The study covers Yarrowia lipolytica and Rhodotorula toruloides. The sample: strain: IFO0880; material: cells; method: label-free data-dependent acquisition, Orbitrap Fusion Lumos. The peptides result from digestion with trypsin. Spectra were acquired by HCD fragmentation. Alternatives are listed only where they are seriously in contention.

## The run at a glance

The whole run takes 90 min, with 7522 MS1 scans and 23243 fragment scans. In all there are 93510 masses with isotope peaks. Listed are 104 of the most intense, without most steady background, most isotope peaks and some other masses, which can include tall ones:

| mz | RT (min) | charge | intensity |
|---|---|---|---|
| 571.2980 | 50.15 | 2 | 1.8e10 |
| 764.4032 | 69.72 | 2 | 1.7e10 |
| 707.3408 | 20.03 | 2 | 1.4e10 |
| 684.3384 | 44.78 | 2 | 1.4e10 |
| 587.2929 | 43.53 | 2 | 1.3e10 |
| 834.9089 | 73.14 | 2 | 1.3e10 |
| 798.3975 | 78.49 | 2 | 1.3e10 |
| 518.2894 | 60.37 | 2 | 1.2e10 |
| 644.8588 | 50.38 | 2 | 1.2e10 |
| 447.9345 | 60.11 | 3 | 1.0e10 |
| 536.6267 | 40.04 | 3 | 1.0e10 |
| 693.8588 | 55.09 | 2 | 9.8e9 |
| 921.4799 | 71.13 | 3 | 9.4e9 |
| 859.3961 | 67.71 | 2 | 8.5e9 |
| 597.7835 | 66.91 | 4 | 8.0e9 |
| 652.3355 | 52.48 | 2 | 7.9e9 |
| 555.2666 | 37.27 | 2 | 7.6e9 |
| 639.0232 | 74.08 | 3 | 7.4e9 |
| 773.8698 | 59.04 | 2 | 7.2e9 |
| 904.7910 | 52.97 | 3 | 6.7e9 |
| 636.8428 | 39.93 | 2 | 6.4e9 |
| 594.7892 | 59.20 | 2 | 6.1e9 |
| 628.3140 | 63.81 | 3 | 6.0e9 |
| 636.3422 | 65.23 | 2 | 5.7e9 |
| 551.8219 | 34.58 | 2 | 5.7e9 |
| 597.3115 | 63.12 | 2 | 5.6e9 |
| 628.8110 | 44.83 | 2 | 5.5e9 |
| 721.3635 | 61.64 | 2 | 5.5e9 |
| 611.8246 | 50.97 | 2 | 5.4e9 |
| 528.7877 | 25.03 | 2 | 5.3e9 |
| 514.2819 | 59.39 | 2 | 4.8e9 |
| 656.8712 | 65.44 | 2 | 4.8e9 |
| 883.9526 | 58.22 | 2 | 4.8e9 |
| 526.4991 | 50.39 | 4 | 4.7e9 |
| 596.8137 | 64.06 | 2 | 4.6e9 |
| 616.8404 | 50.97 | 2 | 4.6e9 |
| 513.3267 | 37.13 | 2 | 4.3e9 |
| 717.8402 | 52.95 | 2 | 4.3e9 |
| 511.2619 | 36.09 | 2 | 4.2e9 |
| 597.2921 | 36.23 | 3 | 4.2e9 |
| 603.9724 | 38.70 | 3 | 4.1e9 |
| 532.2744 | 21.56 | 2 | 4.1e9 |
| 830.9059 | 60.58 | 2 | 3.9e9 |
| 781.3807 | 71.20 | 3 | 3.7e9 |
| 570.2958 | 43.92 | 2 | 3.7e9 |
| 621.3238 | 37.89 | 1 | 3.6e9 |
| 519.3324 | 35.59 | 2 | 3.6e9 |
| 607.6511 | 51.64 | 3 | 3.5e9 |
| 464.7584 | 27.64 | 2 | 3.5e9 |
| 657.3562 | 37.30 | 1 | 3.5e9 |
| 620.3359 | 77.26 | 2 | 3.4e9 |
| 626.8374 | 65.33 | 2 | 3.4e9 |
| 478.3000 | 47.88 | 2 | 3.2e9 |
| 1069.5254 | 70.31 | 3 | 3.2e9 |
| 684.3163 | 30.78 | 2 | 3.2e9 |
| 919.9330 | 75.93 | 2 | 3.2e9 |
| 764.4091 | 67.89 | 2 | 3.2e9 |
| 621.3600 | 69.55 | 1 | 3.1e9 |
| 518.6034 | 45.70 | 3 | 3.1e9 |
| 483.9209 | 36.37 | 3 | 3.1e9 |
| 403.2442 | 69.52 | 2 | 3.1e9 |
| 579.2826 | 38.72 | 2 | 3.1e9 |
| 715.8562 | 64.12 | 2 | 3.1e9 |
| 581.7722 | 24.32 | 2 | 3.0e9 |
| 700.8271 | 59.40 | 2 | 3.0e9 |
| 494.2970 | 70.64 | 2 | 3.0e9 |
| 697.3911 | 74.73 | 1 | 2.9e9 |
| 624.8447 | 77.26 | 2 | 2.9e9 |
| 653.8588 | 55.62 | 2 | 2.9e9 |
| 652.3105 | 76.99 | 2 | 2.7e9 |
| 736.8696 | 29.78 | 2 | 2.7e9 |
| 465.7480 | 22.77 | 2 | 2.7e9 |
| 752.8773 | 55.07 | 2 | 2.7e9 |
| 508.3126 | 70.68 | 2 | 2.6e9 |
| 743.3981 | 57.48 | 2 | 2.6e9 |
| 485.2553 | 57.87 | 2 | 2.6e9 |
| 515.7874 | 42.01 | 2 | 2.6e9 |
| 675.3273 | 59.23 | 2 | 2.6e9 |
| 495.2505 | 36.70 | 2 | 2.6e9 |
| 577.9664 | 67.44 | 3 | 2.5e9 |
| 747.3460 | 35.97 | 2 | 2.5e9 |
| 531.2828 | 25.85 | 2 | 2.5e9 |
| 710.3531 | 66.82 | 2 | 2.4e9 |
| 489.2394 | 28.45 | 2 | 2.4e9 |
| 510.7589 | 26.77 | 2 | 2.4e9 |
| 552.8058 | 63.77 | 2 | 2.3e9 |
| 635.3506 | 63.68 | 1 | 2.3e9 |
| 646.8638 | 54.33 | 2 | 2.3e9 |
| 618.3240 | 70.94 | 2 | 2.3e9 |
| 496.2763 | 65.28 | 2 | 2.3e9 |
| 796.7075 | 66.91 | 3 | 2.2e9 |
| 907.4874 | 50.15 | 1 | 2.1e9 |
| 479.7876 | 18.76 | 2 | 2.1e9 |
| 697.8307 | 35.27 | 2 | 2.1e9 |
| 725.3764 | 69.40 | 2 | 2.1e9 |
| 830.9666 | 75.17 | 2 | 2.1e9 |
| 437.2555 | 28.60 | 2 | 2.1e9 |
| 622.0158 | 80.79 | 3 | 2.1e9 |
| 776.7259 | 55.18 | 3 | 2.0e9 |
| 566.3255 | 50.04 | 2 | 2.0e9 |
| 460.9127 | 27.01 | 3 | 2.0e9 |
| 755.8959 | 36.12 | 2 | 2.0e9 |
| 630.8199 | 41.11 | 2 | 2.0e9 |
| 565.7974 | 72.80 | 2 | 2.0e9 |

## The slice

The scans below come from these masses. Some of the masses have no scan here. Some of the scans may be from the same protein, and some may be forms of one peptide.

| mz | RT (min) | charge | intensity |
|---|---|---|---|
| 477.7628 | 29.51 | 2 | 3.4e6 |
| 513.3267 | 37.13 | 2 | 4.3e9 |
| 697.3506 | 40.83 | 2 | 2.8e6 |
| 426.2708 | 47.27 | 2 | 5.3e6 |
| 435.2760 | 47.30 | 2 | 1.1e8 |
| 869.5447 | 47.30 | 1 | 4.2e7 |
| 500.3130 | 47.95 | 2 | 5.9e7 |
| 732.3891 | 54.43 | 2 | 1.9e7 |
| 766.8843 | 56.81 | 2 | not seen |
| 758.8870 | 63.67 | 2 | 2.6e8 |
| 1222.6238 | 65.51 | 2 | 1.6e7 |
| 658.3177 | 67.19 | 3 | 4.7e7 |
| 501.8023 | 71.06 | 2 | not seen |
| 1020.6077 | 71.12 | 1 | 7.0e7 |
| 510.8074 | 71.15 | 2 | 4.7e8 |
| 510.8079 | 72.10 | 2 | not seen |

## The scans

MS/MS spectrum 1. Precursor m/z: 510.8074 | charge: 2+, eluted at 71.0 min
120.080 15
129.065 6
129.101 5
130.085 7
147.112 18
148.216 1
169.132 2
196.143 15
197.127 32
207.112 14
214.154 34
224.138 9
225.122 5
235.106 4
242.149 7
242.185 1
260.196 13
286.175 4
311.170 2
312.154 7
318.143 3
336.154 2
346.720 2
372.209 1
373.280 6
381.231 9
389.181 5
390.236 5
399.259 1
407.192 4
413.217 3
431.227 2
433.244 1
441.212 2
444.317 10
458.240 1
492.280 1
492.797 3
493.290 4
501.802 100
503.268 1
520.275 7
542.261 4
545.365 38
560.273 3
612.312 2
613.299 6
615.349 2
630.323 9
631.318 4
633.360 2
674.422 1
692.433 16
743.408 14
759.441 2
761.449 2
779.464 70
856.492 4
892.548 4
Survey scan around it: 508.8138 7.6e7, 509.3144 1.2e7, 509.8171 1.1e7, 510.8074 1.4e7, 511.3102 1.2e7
Peak identities:
mz,ion
147.112,y1 +K
260.196,y2 +I
373.280,y3 +L
444.317,y4 +A
545.365,y5 +T
692.433,y6 +F
346.720,y6(2+)
779.464,y7 +S
390.236,y7(2+)
892.548,y8 +I
242.149,b2 +QI
129.101,y1-H2O
130.085,y1-NH3
242.185,y2-H2O
674.422,y6-H2O
761.449,y7-H2O
381.231,y7-H2O(2+)
224.138,b2-H2O
225.122,b2-NH3
311.170,b3-H2O
312.154,b3-NH3
458.240,b4-H2O
560.273,b5-NH3
630.323,b6-H2O
743.408,b7-H2O
856.492,b8-H2O
214.154,a2
501.802,p-H2O(2+)
207.112,internal SF-CO
235.106,internal SF
286.175,internal TAL
318.143,internal SFT-H2O
336.154,internal SFT
399.259,internal TALI
407.192,internal SFTA
433.244,internal FTAL
120.080,Imm-F
Hits:
- QISFTALIK: very high

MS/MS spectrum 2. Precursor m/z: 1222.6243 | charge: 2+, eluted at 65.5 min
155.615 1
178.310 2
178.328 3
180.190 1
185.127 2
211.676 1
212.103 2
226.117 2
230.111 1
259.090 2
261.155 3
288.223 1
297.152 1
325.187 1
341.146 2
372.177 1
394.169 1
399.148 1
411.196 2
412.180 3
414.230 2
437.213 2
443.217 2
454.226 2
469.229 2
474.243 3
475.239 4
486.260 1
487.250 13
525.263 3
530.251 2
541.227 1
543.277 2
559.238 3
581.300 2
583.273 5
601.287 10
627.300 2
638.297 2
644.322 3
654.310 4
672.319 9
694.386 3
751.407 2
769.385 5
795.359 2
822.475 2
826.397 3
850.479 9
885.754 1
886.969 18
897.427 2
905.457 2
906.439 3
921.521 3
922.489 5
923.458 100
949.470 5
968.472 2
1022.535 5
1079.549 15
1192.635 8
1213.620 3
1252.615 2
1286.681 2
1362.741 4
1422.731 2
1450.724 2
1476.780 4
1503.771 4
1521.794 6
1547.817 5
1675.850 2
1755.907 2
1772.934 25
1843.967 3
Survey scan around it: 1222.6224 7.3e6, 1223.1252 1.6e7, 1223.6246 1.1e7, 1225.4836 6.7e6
Peak identities:
mz,ion
261.155,y3 +GGK
487.250,y5 +PQ[+0.9840]
923.458,y10
1022.535,y11 +V
1079.549,y12 +G
1192.635,y13 +L
1362.741,y15 +GL
1476.780,y16 +N
1547.817,y17 +A
886.969,y20(2+) +PGA
922.489,y21(2+) +A
185.127,b2 +AL
443.217,b4 +EE
530.251,b5 +S
601.287,b6 +A
672.319,b7 +A
769.385,b8 +P
826.397,b9 +G
897.427,b10 +A
968.472,b11 +A
1252.615,b14 +NGL
1422.731,b16 +LG
1521.794,b17 +V
1675.850,b19 +PG
1772.934,b20 +P
1843.967,b21 +A
906.439,y10-NH3
583.273,b6-H2O
654.310,b7-H2O
1503.771,b17-H2O
1755.907,b20-NH3
644.322,a7
1213.620,p-H2O(2+)
212.103,internal NP
341.146,internal NPQ[+0.9840]
372.177,internal LEE
411.196,internal PGAAN
437.213,internal PGPAN
Hits:
- ALEESAAPGAANGLLGVPGPANPQ[+0.9840]GGK: high

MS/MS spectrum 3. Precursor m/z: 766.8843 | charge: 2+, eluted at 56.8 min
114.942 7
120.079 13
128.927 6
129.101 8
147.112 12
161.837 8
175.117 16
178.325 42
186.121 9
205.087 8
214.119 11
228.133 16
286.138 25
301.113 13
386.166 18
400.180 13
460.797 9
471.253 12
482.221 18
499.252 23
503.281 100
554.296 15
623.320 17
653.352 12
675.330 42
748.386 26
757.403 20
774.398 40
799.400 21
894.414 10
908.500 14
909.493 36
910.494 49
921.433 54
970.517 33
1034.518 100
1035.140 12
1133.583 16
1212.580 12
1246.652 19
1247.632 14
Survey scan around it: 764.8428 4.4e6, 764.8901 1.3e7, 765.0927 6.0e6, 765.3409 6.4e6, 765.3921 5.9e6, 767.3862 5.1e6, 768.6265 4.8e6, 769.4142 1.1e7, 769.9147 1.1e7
Peak identities:
mz,ion
147.112,y1 +K
503.281,y5
675.330,y7 +GD
774.398,y8 +V
921.433,y9 +M[+15.9949]
1034.518,y10 +L
1133.583,y11 +V
1247.632,y12 +N
286.138,b3 +GDI
400.180,b4 +N
499.252,b5 +V
129.101,y1-H2O
970.517,y10-CH4SO
482.221,b5-NH3
471.253,a5
186.121,internal NV-CO
214.119,internal NV
228.133,internal IN
Hits:
- GDINVLM[+15.9949]VGDPSTAK: very high

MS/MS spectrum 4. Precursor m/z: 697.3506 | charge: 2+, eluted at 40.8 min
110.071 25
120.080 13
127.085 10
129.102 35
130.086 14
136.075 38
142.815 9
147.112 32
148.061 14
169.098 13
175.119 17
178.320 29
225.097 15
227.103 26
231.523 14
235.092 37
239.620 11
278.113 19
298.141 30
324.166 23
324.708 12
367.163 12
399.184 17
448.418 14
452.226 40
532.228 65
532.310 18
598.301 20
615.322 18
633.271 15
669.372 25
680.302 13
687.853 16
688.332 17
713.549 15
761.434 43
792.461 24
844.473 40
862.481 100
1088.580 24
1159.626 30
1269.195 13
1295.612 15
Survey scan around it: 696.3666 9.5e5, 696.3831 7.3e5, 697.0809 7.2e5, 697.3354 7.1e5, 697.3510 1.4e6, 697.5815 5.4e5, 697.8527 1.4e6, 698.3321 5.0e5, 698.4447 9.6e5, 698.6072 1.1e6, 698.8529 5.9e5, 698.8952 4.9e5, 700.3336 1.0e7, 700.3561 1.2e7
Peak identities:
mz,ion
148.061,y1 +E
235.092,y2 +S
532.228,y5 +PEA
633.271,y6 +T
225.097,b2 +SH
324.166,b3 +V
452.226,b4 +Q
761.434,b7 +PVL
862.481,b8 +T
1088.580,b10 +PE
1159.626,b11 +A
844.473,b8-H2O
615.322,b12-NH3(2+)
227.103,internal PE
298.141,internal PEA
110.071,Imm-H
Hits:
- SHVQPVLTPEASE: very high

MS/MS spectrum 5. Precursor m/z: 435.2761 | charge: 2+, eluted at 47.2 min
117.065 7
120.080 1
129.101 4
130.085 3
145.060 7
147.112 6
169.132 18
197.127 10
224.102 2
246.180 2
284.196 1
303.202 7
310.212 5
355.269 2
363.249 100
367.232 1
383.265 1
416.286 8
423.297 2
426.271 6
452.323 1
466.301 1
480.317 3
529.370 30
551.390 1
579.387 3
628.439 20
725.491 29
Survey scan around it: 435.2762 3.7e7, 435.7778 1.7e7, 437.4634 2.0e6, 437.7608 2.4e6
Peak identities:
mz,ion
147.112,y1 +K
246.180,y2 +V
303.202,y3 +G
416.286,y4 +I
529.370,y5 +L
628.439,y6 +V
725.491,y7 +P
363.249,y7(2+)
145.060,b2 +GS
129.101,y1-H2O
130.085,y1-NH3
224.102,b3-H2O
117.065,a2
426.271,p-H2O(2+)
169.132,internal PV-CO
197.127,internal PV
284.196,internal LIG
310.212,internal PVL
383.265,internal VLIG
423.297,internal PVLI
480.317,internal PVLIG
579.387,internal PVLIGV
Hits:
- GSPVLIGVK: very high

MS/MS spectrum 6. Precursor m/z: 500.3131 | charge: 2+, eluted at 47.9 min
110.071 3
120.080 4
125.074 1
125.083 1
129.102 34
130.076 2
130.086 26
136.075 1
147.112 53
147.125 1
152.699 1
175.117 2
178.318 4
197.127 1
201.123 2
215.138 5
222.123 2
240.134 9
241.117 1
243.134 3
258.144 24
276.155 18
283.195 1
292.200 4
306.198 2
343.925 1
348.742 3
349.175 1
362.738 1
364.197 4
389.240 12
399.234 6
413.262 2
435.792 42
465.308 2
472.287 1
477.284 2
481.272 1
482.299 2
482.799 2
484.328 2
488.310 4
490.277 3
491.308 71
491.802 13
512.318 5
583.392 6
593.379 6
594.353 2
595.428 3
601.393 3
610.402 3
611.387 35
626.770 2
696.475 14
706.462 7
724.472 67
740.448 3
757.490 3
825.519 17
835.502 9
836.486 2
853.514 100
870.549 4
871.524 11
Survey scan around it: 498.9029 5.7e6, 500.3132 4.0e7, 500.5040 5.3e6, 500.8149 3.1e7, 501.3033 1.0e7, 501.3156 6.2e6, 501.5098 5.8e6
Peak identities:
mz,ion
147.112,y1 +K
276.155,y2 +E
389.240,y3 +L
488.310,y4 +V
601.393,y5 +L
757.490,y6 +R
435.792,y7(2+) +L
243.134,b2 +EL
399.234,b3 +R
512.318,b4 +L
611.387,b5 +V
306.198,b5(2+)
724.472,b6 +L
362.738,b6(2+)
853.514,b7 +E
129.102,y1-H2O
130.086,y1-NH3
258.144,y2-H2O
593.379,b5-H2O
594.353,b5-NH3
706.462,b6-H2O
835.502,b7-H2O
836.486,b7-NH3
215.138,a2
583.392,a5
696.475,a6
825.519,a7
491.308,p-H2O(2+)
491.802,p-NH3(2+)
Hits:
- ELRLVLEK: very high

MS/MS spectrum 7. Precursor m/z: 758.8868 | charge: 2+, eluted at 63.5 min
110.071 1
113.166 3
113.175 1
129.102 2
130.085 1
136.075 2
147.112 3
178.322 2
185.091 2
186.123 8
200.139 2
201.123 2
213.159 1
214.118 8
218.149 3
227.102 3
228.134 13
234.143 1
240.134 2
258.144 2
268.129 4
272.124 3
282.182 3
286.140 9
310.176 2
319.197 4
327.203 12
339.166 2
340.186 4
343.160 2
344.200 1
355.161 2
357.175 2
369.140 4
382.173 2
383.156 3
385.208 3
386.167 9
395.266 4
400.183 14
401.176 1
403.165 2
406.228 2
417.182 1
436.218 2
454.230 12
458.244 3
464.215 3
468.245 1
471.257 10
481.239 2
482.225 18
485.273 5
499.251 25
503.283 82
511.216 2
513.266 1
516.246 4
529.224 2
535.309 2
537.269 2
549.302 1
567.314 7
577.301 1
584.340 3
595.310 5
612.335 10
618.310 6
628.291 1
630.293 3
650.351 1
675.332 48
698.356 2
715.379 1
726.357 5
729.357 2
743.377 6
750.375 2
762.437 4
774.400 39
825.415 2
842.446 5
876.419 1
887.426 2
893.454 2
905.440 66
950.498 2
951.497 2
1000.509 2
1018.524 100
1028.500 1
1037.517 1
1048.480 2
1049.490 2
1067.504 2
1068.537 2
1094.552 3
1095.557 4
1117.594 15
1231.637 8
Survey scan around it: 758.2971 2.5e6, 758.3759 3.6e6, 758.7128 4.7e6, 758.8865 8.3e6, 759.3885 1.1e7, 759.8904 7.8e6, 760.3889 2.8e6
Compared with scan 3, the neutral mass is about 16.00 Da lighter. Recurring here: scan 3's b3, b4, b5, y1, y5, y7 and y8. Shifted by that mass: scan 3's y9 to 905.440, y10 to 1018.524, y11 to 1117.594, y12 to 1231.637.
Peak identities:
mz,ion
147.112,y1 +K
218.149,y2 +A
319.197,y3 +T
406.228,y4 +S
503.283,y5 +P
618.310,y6 +D
675.332,y7 +G
774.400,y8 +V
905.440,y9 +M
1018.524,y10 +L
1117.594,y11 +V
1231.637,y12 +N
286.140,b3 +GDI
400.183,b4 +N
499.251,b5 +V
612.335,b6 +L
743.377,b7 +M
842.446,b8 +V
129.102,y1-H2O
130.085,y1-NH3
200.139,y2-H2O
201.123,y2-NH3
485.273,y5-H2O
887.426,y9-H2O
1000.509,y10-H2O
268.129,b3-H2O
382.173,b4-H2O
383.156,b4-NH3
481.239,b5-H2O
482.225,b5-NH3
595.310,b6-NH3
825.415,b8-NH3
258.144,a3
471.257,a5
584.340,a6
715.379,a7
750.375,p-NH3(2+)
185.091,internal PS
186.123,internal NV-CO
213.159,internal VL
214.118,internal NV
228.134,internal IN
272.124,internal VGD
327.203,internal INV
343.160,internal DIN
344.200,internal VLM
357.175,internal PSTA
403.165,internal MVGD
458.244,internal NVLM
Hits:
- GDINVLMVGDPSTAK: very high

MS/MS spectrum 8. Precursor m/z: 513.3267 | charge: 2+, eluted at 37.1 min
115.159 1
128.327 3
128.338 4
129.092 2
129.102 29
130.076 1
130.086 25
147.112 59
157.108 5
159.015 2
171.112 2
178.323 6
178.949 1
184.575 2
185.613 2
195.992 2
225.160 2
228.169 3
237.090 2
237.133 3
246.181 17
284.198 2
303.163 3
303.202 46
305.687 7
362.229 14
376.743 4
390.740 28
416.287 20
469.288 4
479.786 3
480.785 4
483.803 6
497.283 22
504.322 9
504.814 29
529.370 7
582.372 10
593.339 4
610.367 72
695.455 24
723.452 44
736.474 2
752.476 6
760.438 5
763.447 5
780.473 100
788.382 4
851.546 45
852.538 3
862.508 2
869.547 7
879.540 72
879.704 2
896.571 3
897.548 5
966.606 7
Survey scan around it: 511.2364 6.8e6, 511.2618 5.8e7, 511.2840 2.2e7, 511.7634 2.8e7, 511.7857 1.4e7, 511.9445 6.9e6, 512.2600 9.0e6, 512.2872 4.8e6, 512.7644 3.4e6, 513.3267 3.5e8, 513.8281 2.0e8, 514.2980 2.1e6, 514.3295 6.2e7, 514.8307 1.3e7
Against scan 5, the neutral mass is about 156.10 Da heavier. The peaks in common include scan 5's y1, y2, y3, y4 and y5.
Peak identities:
mz,ion
147.112,y1 +K
246.181,y2 +V
303.202,y3 +G
416.287,y4 +I
529.370,y5 +L
869.547,y9
497.283,b5
610.367,b6 +L
305.687,b6(2+)
723.452,b7 +I
362.229,b7(2+)
780.473,b8 +G
390.740,b8(2+)
879.540,b9 +V
129.102,y1-H2O
130.086,y1-NH3
228.169,y2-H2O
593.339,b6-NH3
763.447,b8-NH3
862.508,b9-NH3
469.288,a5
582.372,a6
695.455,a7
752.476,a8
851.546,a9
504.322,p-H2O(2+)
504.814,p-NH3(2+)
171.112,internal IG
284.198,internal LIG
Hits:
- RGSPVLIGVK: very high

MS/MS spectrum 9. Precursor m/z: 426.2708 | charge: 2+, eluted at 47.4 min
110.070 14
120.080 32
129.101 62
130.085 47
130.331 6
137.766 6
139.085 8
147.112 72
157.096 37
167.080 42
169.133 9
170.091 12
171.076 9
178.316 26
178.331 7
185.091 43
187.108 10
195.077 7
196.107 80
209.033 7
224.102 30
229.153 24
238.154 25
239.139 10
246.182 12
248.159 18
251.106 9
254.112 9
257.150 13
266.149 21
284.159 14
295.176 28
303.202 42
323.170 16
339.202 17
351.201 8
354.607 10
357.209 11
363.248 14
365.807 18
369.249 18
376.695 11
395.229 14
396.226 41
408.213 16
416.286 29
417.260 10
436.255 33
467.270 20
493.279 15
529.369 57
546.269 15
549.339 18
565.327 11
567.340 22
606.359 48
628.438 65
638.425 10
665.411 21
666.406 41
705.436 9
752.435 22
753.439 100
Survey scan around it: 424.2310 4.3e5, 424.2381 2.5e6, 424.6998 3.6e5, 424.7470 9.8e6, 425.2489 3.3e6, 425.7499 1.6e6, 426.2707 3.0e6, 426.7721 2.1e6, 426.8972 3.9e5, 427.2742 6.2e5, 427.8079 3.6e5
Against scan 5, this peptide measures about 18.01 Da lighter. Recurring here: that scan's y1, y2, y3, y4, y5, y6 and y7(2+).
Peak identities:
mz,ion
147.112,y1 +K
246.182,y2 +V
303.202,y3 +G
416.286,y4 +I
529.369,y5 +L
628.438,y6 +V
363.248,y7(2+) +P
224.102,b3 +GS[-18.0106]P
323.170,b4 +V
436.255,b5 +L
549.339,b6 +I
606.359,b7 +G
129.101,y1-H2O
130.085,y1-NH3
229.153,y2-NH3
196.107,a3
295.176,a4
266.149,internal S[-18.0106]PV
Hits:
- GS[-18.0106]PVLIGVK: high

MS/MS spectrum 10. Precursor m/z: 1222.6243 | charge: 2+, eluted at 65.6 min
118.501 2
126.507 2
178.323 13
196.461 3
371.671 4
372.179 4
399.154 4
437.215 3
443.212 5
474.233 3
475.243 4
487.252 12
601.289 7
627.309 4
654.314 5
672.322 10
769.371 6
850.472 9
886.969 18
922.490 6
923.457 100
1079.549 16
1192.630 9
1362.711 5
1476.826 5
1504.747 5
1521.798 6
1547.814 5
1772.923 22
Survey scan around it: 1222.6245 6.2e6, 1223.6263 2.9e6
Same precursor as scan 2 and at about the same time. Recurring here: that scan's b20, y5, y10, y12, y13, y17, y20(2+) and y21(2+).
Peak identities:
mz,ion
487.252,y5
923.457,y10
1079.549,y12 +GV
1192.630,y13 +L
1547.814,y17
886.969,y20(2+) +PGA
922.490,y21(2+) +A
443.212,b4
601.289,b6 +SA
672.322,b7 +A
769.371,b8 +P
1521.798,b17
1772.923,b20 +PGP
654.314,b7-H2O
1504.747,b17-NH3
372.179,internal LEE
437.215,internal PGPAN
Hits:
- ALEESAAPGAANGLLGVPGPANPQ[+0.9840]GGK: moderate

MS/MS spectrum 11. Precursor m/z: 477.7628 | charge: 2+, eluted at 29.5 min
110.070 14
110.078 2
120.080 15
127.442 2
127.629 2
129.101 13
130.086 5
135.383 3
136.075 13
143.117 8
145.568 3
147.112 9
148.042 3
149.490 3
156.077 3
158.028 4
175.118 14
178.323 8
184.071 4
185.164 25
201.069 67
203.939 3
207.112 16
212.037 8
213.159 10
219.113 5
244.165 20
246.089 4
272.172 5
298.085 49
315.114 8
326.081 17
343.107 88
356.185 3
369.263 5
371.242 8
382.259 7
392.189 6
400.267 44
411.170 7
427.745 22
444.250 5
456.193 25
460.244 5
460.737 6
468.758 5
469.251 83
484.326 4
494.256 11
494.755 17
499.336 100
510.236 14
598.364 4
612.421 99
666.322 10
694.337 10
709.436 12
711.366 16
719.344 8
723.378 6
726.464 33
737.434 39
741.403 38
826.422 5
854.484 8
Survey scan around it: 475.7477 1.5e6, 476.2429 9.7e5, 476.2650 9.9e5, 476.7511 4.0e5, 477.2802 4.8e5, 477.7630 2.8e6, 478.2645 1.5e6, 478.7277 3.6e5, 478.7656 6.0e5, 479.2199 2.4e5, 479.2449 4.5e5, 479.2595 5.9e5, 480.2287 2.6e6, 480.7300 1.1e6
Peak identities:
mz,ion
147.112,y1 +K
244.165,y2 +P
400.267,y3 +R
499.336,y4 +V
612.421,y5 +L
726.464,y6 +N
343.107,b2 +C[+125.0477]N
456.193,b3 +L
711.366,b5 +VR
356.185,b5(2+)
129.101,y1-H2O
130.086,y1-NH3
382.259,y3-H2O
709.436,y6-NH3
326.081,b2-NH3
694.337,b5-NH3
201.069,a1
315.114,a2
468.758,p-H2O(2+)
469.251,p-NH3(2+)
185.164,internal LV-CO
213.159,internal LV
369.263,internal LVR
Hits:
- C[+125.0477]NLVRPK: very high

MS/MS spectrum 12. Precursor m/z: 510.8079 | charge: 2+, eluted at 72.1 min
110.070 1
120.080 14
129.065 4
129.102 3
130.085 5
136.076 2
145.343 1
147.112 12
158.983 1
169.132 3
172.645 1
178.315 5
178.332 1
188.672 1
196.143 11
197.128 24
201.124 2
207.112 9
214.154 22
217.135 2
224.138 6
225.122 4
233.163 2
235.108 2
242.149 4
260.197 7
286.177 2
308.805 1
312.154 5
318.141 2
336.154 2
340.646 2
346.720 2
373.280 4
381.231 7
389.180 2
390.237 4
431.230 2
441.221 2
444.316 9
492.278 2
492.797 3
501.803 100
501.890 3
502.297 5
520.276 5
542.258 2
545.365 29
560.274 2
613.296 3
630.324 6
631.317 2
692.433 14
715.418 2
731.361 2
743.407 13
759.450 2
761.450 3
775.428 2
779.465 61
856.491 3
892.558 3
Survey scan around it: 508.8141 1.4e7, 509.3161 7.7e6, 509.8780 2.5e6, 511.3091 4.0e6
Same precursor as scan 1. Recurring here: scan 1's y2, y3, y4, y5, y6, y6(2+), y7 and y7(2+).
Peak identities:
mz,ion
147.112,y1 +K
260.197,y2 +I
373.280,y3 +L
444.316,y4 +A
545.365,y5 +T
692.433,y6 +F
346.720,y6(2+)
779.465,y7 +S
390.237,y7(2+)
242.149,b2 +QI
129.102,y1-H2O
130.085,y1-NH3
761.450,y7-H2O
381.231,y7-H2O(2+)
224.138,b2-H2O
225.122,b2-NH3
312.154,b3-NH3
560.274,b5-NH3
630.324,b6-H2O
743.407,b7-H2O
856.491,b8-H2O
214.154,a2
501.803,p-H2O(2+)
502.297,p-NH3(2+)
201.124,internal IS
207.112,internal SF-CO
235.108,internal SF
286.177,internal TAL
336.154,internal SFT
120.080,Imm-F
Hits:
- QISFTALIK: very high

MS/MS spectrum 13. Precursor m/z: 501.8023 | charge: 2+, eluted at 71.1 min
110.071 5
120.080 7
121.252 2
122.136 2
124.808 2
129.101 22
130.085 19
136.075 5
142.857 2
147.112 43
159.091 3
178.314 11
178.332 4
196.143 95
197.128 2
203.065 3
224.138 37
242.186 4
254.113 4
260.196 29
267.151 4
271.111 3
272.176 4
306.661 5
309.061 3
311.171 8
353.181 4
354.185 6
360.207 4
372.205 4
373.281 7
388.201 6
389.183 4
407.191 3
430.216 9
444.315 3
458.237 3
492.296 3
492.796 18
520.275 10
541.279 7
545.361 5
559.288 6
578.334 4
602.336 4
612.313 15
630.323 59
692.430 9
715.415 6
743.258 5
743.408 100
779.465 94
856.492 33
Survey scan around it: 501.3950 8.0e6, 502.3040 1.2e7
Peak identities: -
Hits: unknown

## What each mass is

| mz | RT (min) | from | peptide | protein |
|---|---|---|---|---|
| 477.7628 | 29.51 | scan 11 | C[+125.0477]NLVRPK | D-fructose-6-phosphate amidotransferase (A0A511KC35) |
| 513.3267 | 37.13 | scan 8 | RGSPVLIGVK | D-fructose-6-phosphate amidotransferase (A0A511KC35) |
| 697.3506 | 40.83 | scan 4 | SHVQPVLTPEASE | D-fructose-6-phosphate amidotransferase (A0A511KC35) |
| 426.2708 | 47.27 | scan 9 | GS[-18.0106]PVLIGVK | D-fructose-6-phosphate amidotransferase (A0A511KC35) |
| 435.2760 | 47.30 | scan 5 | GSPVLIGVK | D-fructose-6-phosphate amidotransferase (A0A511KC35) |
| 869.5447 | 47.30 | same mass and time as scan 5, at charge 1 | GSPVLIGVK | D-fructose-6-phosphate amidotransferase (A0A511KC35) |
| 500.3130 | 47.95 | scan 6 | ELRLVLEK | D-fructose-6-phosphate amidotransferase (A0A511KC35) |
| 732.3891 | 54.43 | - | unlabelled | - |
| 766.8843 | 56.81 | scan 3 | GDINVLM[+15.9949]VGDPSTAK | D-fructose-6-phosphate amidotransferase (A0A511KC35) |
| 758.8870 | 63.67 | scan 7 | GDINVLMVGDPSTAK | D-fructose-6-phosphate amidotransferase (A0A511KC35) |
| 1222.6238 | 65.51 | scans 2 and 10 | ALEESAAPGAANGLLGVPGPANPQ[+0.9840]GGK | a variant or close relative of D-fructose-6-phosphate amidotransferase (A0A511KC35) |
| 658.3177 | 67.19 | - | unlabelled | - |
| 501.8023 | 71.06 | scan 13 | unlabelled | - |
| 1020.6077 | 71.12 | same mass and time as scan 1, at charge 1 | QISFTALIK | D-fructose-6-phosphate amidotransferase (A0A511KC35) |
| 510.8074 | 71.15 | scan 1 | QISFTALIK | D-fructose-6-phosphate amidotransferase (A0A511KC35) |
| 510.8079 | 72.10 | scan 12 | QISFTALIK | D-fructose-6-phosphate amidotransferase (A0A511KC35) |

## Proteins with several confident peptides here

- Scans 1, 2, 3, 4, 5, 6, 7, 8, 9, 11 and 12: 8 peptides of D-fructose-6-phosphate amidotransferase (Rt10032_c03g1513, A0A511KC35) or of its close relatives. Scan 10 may belong here too.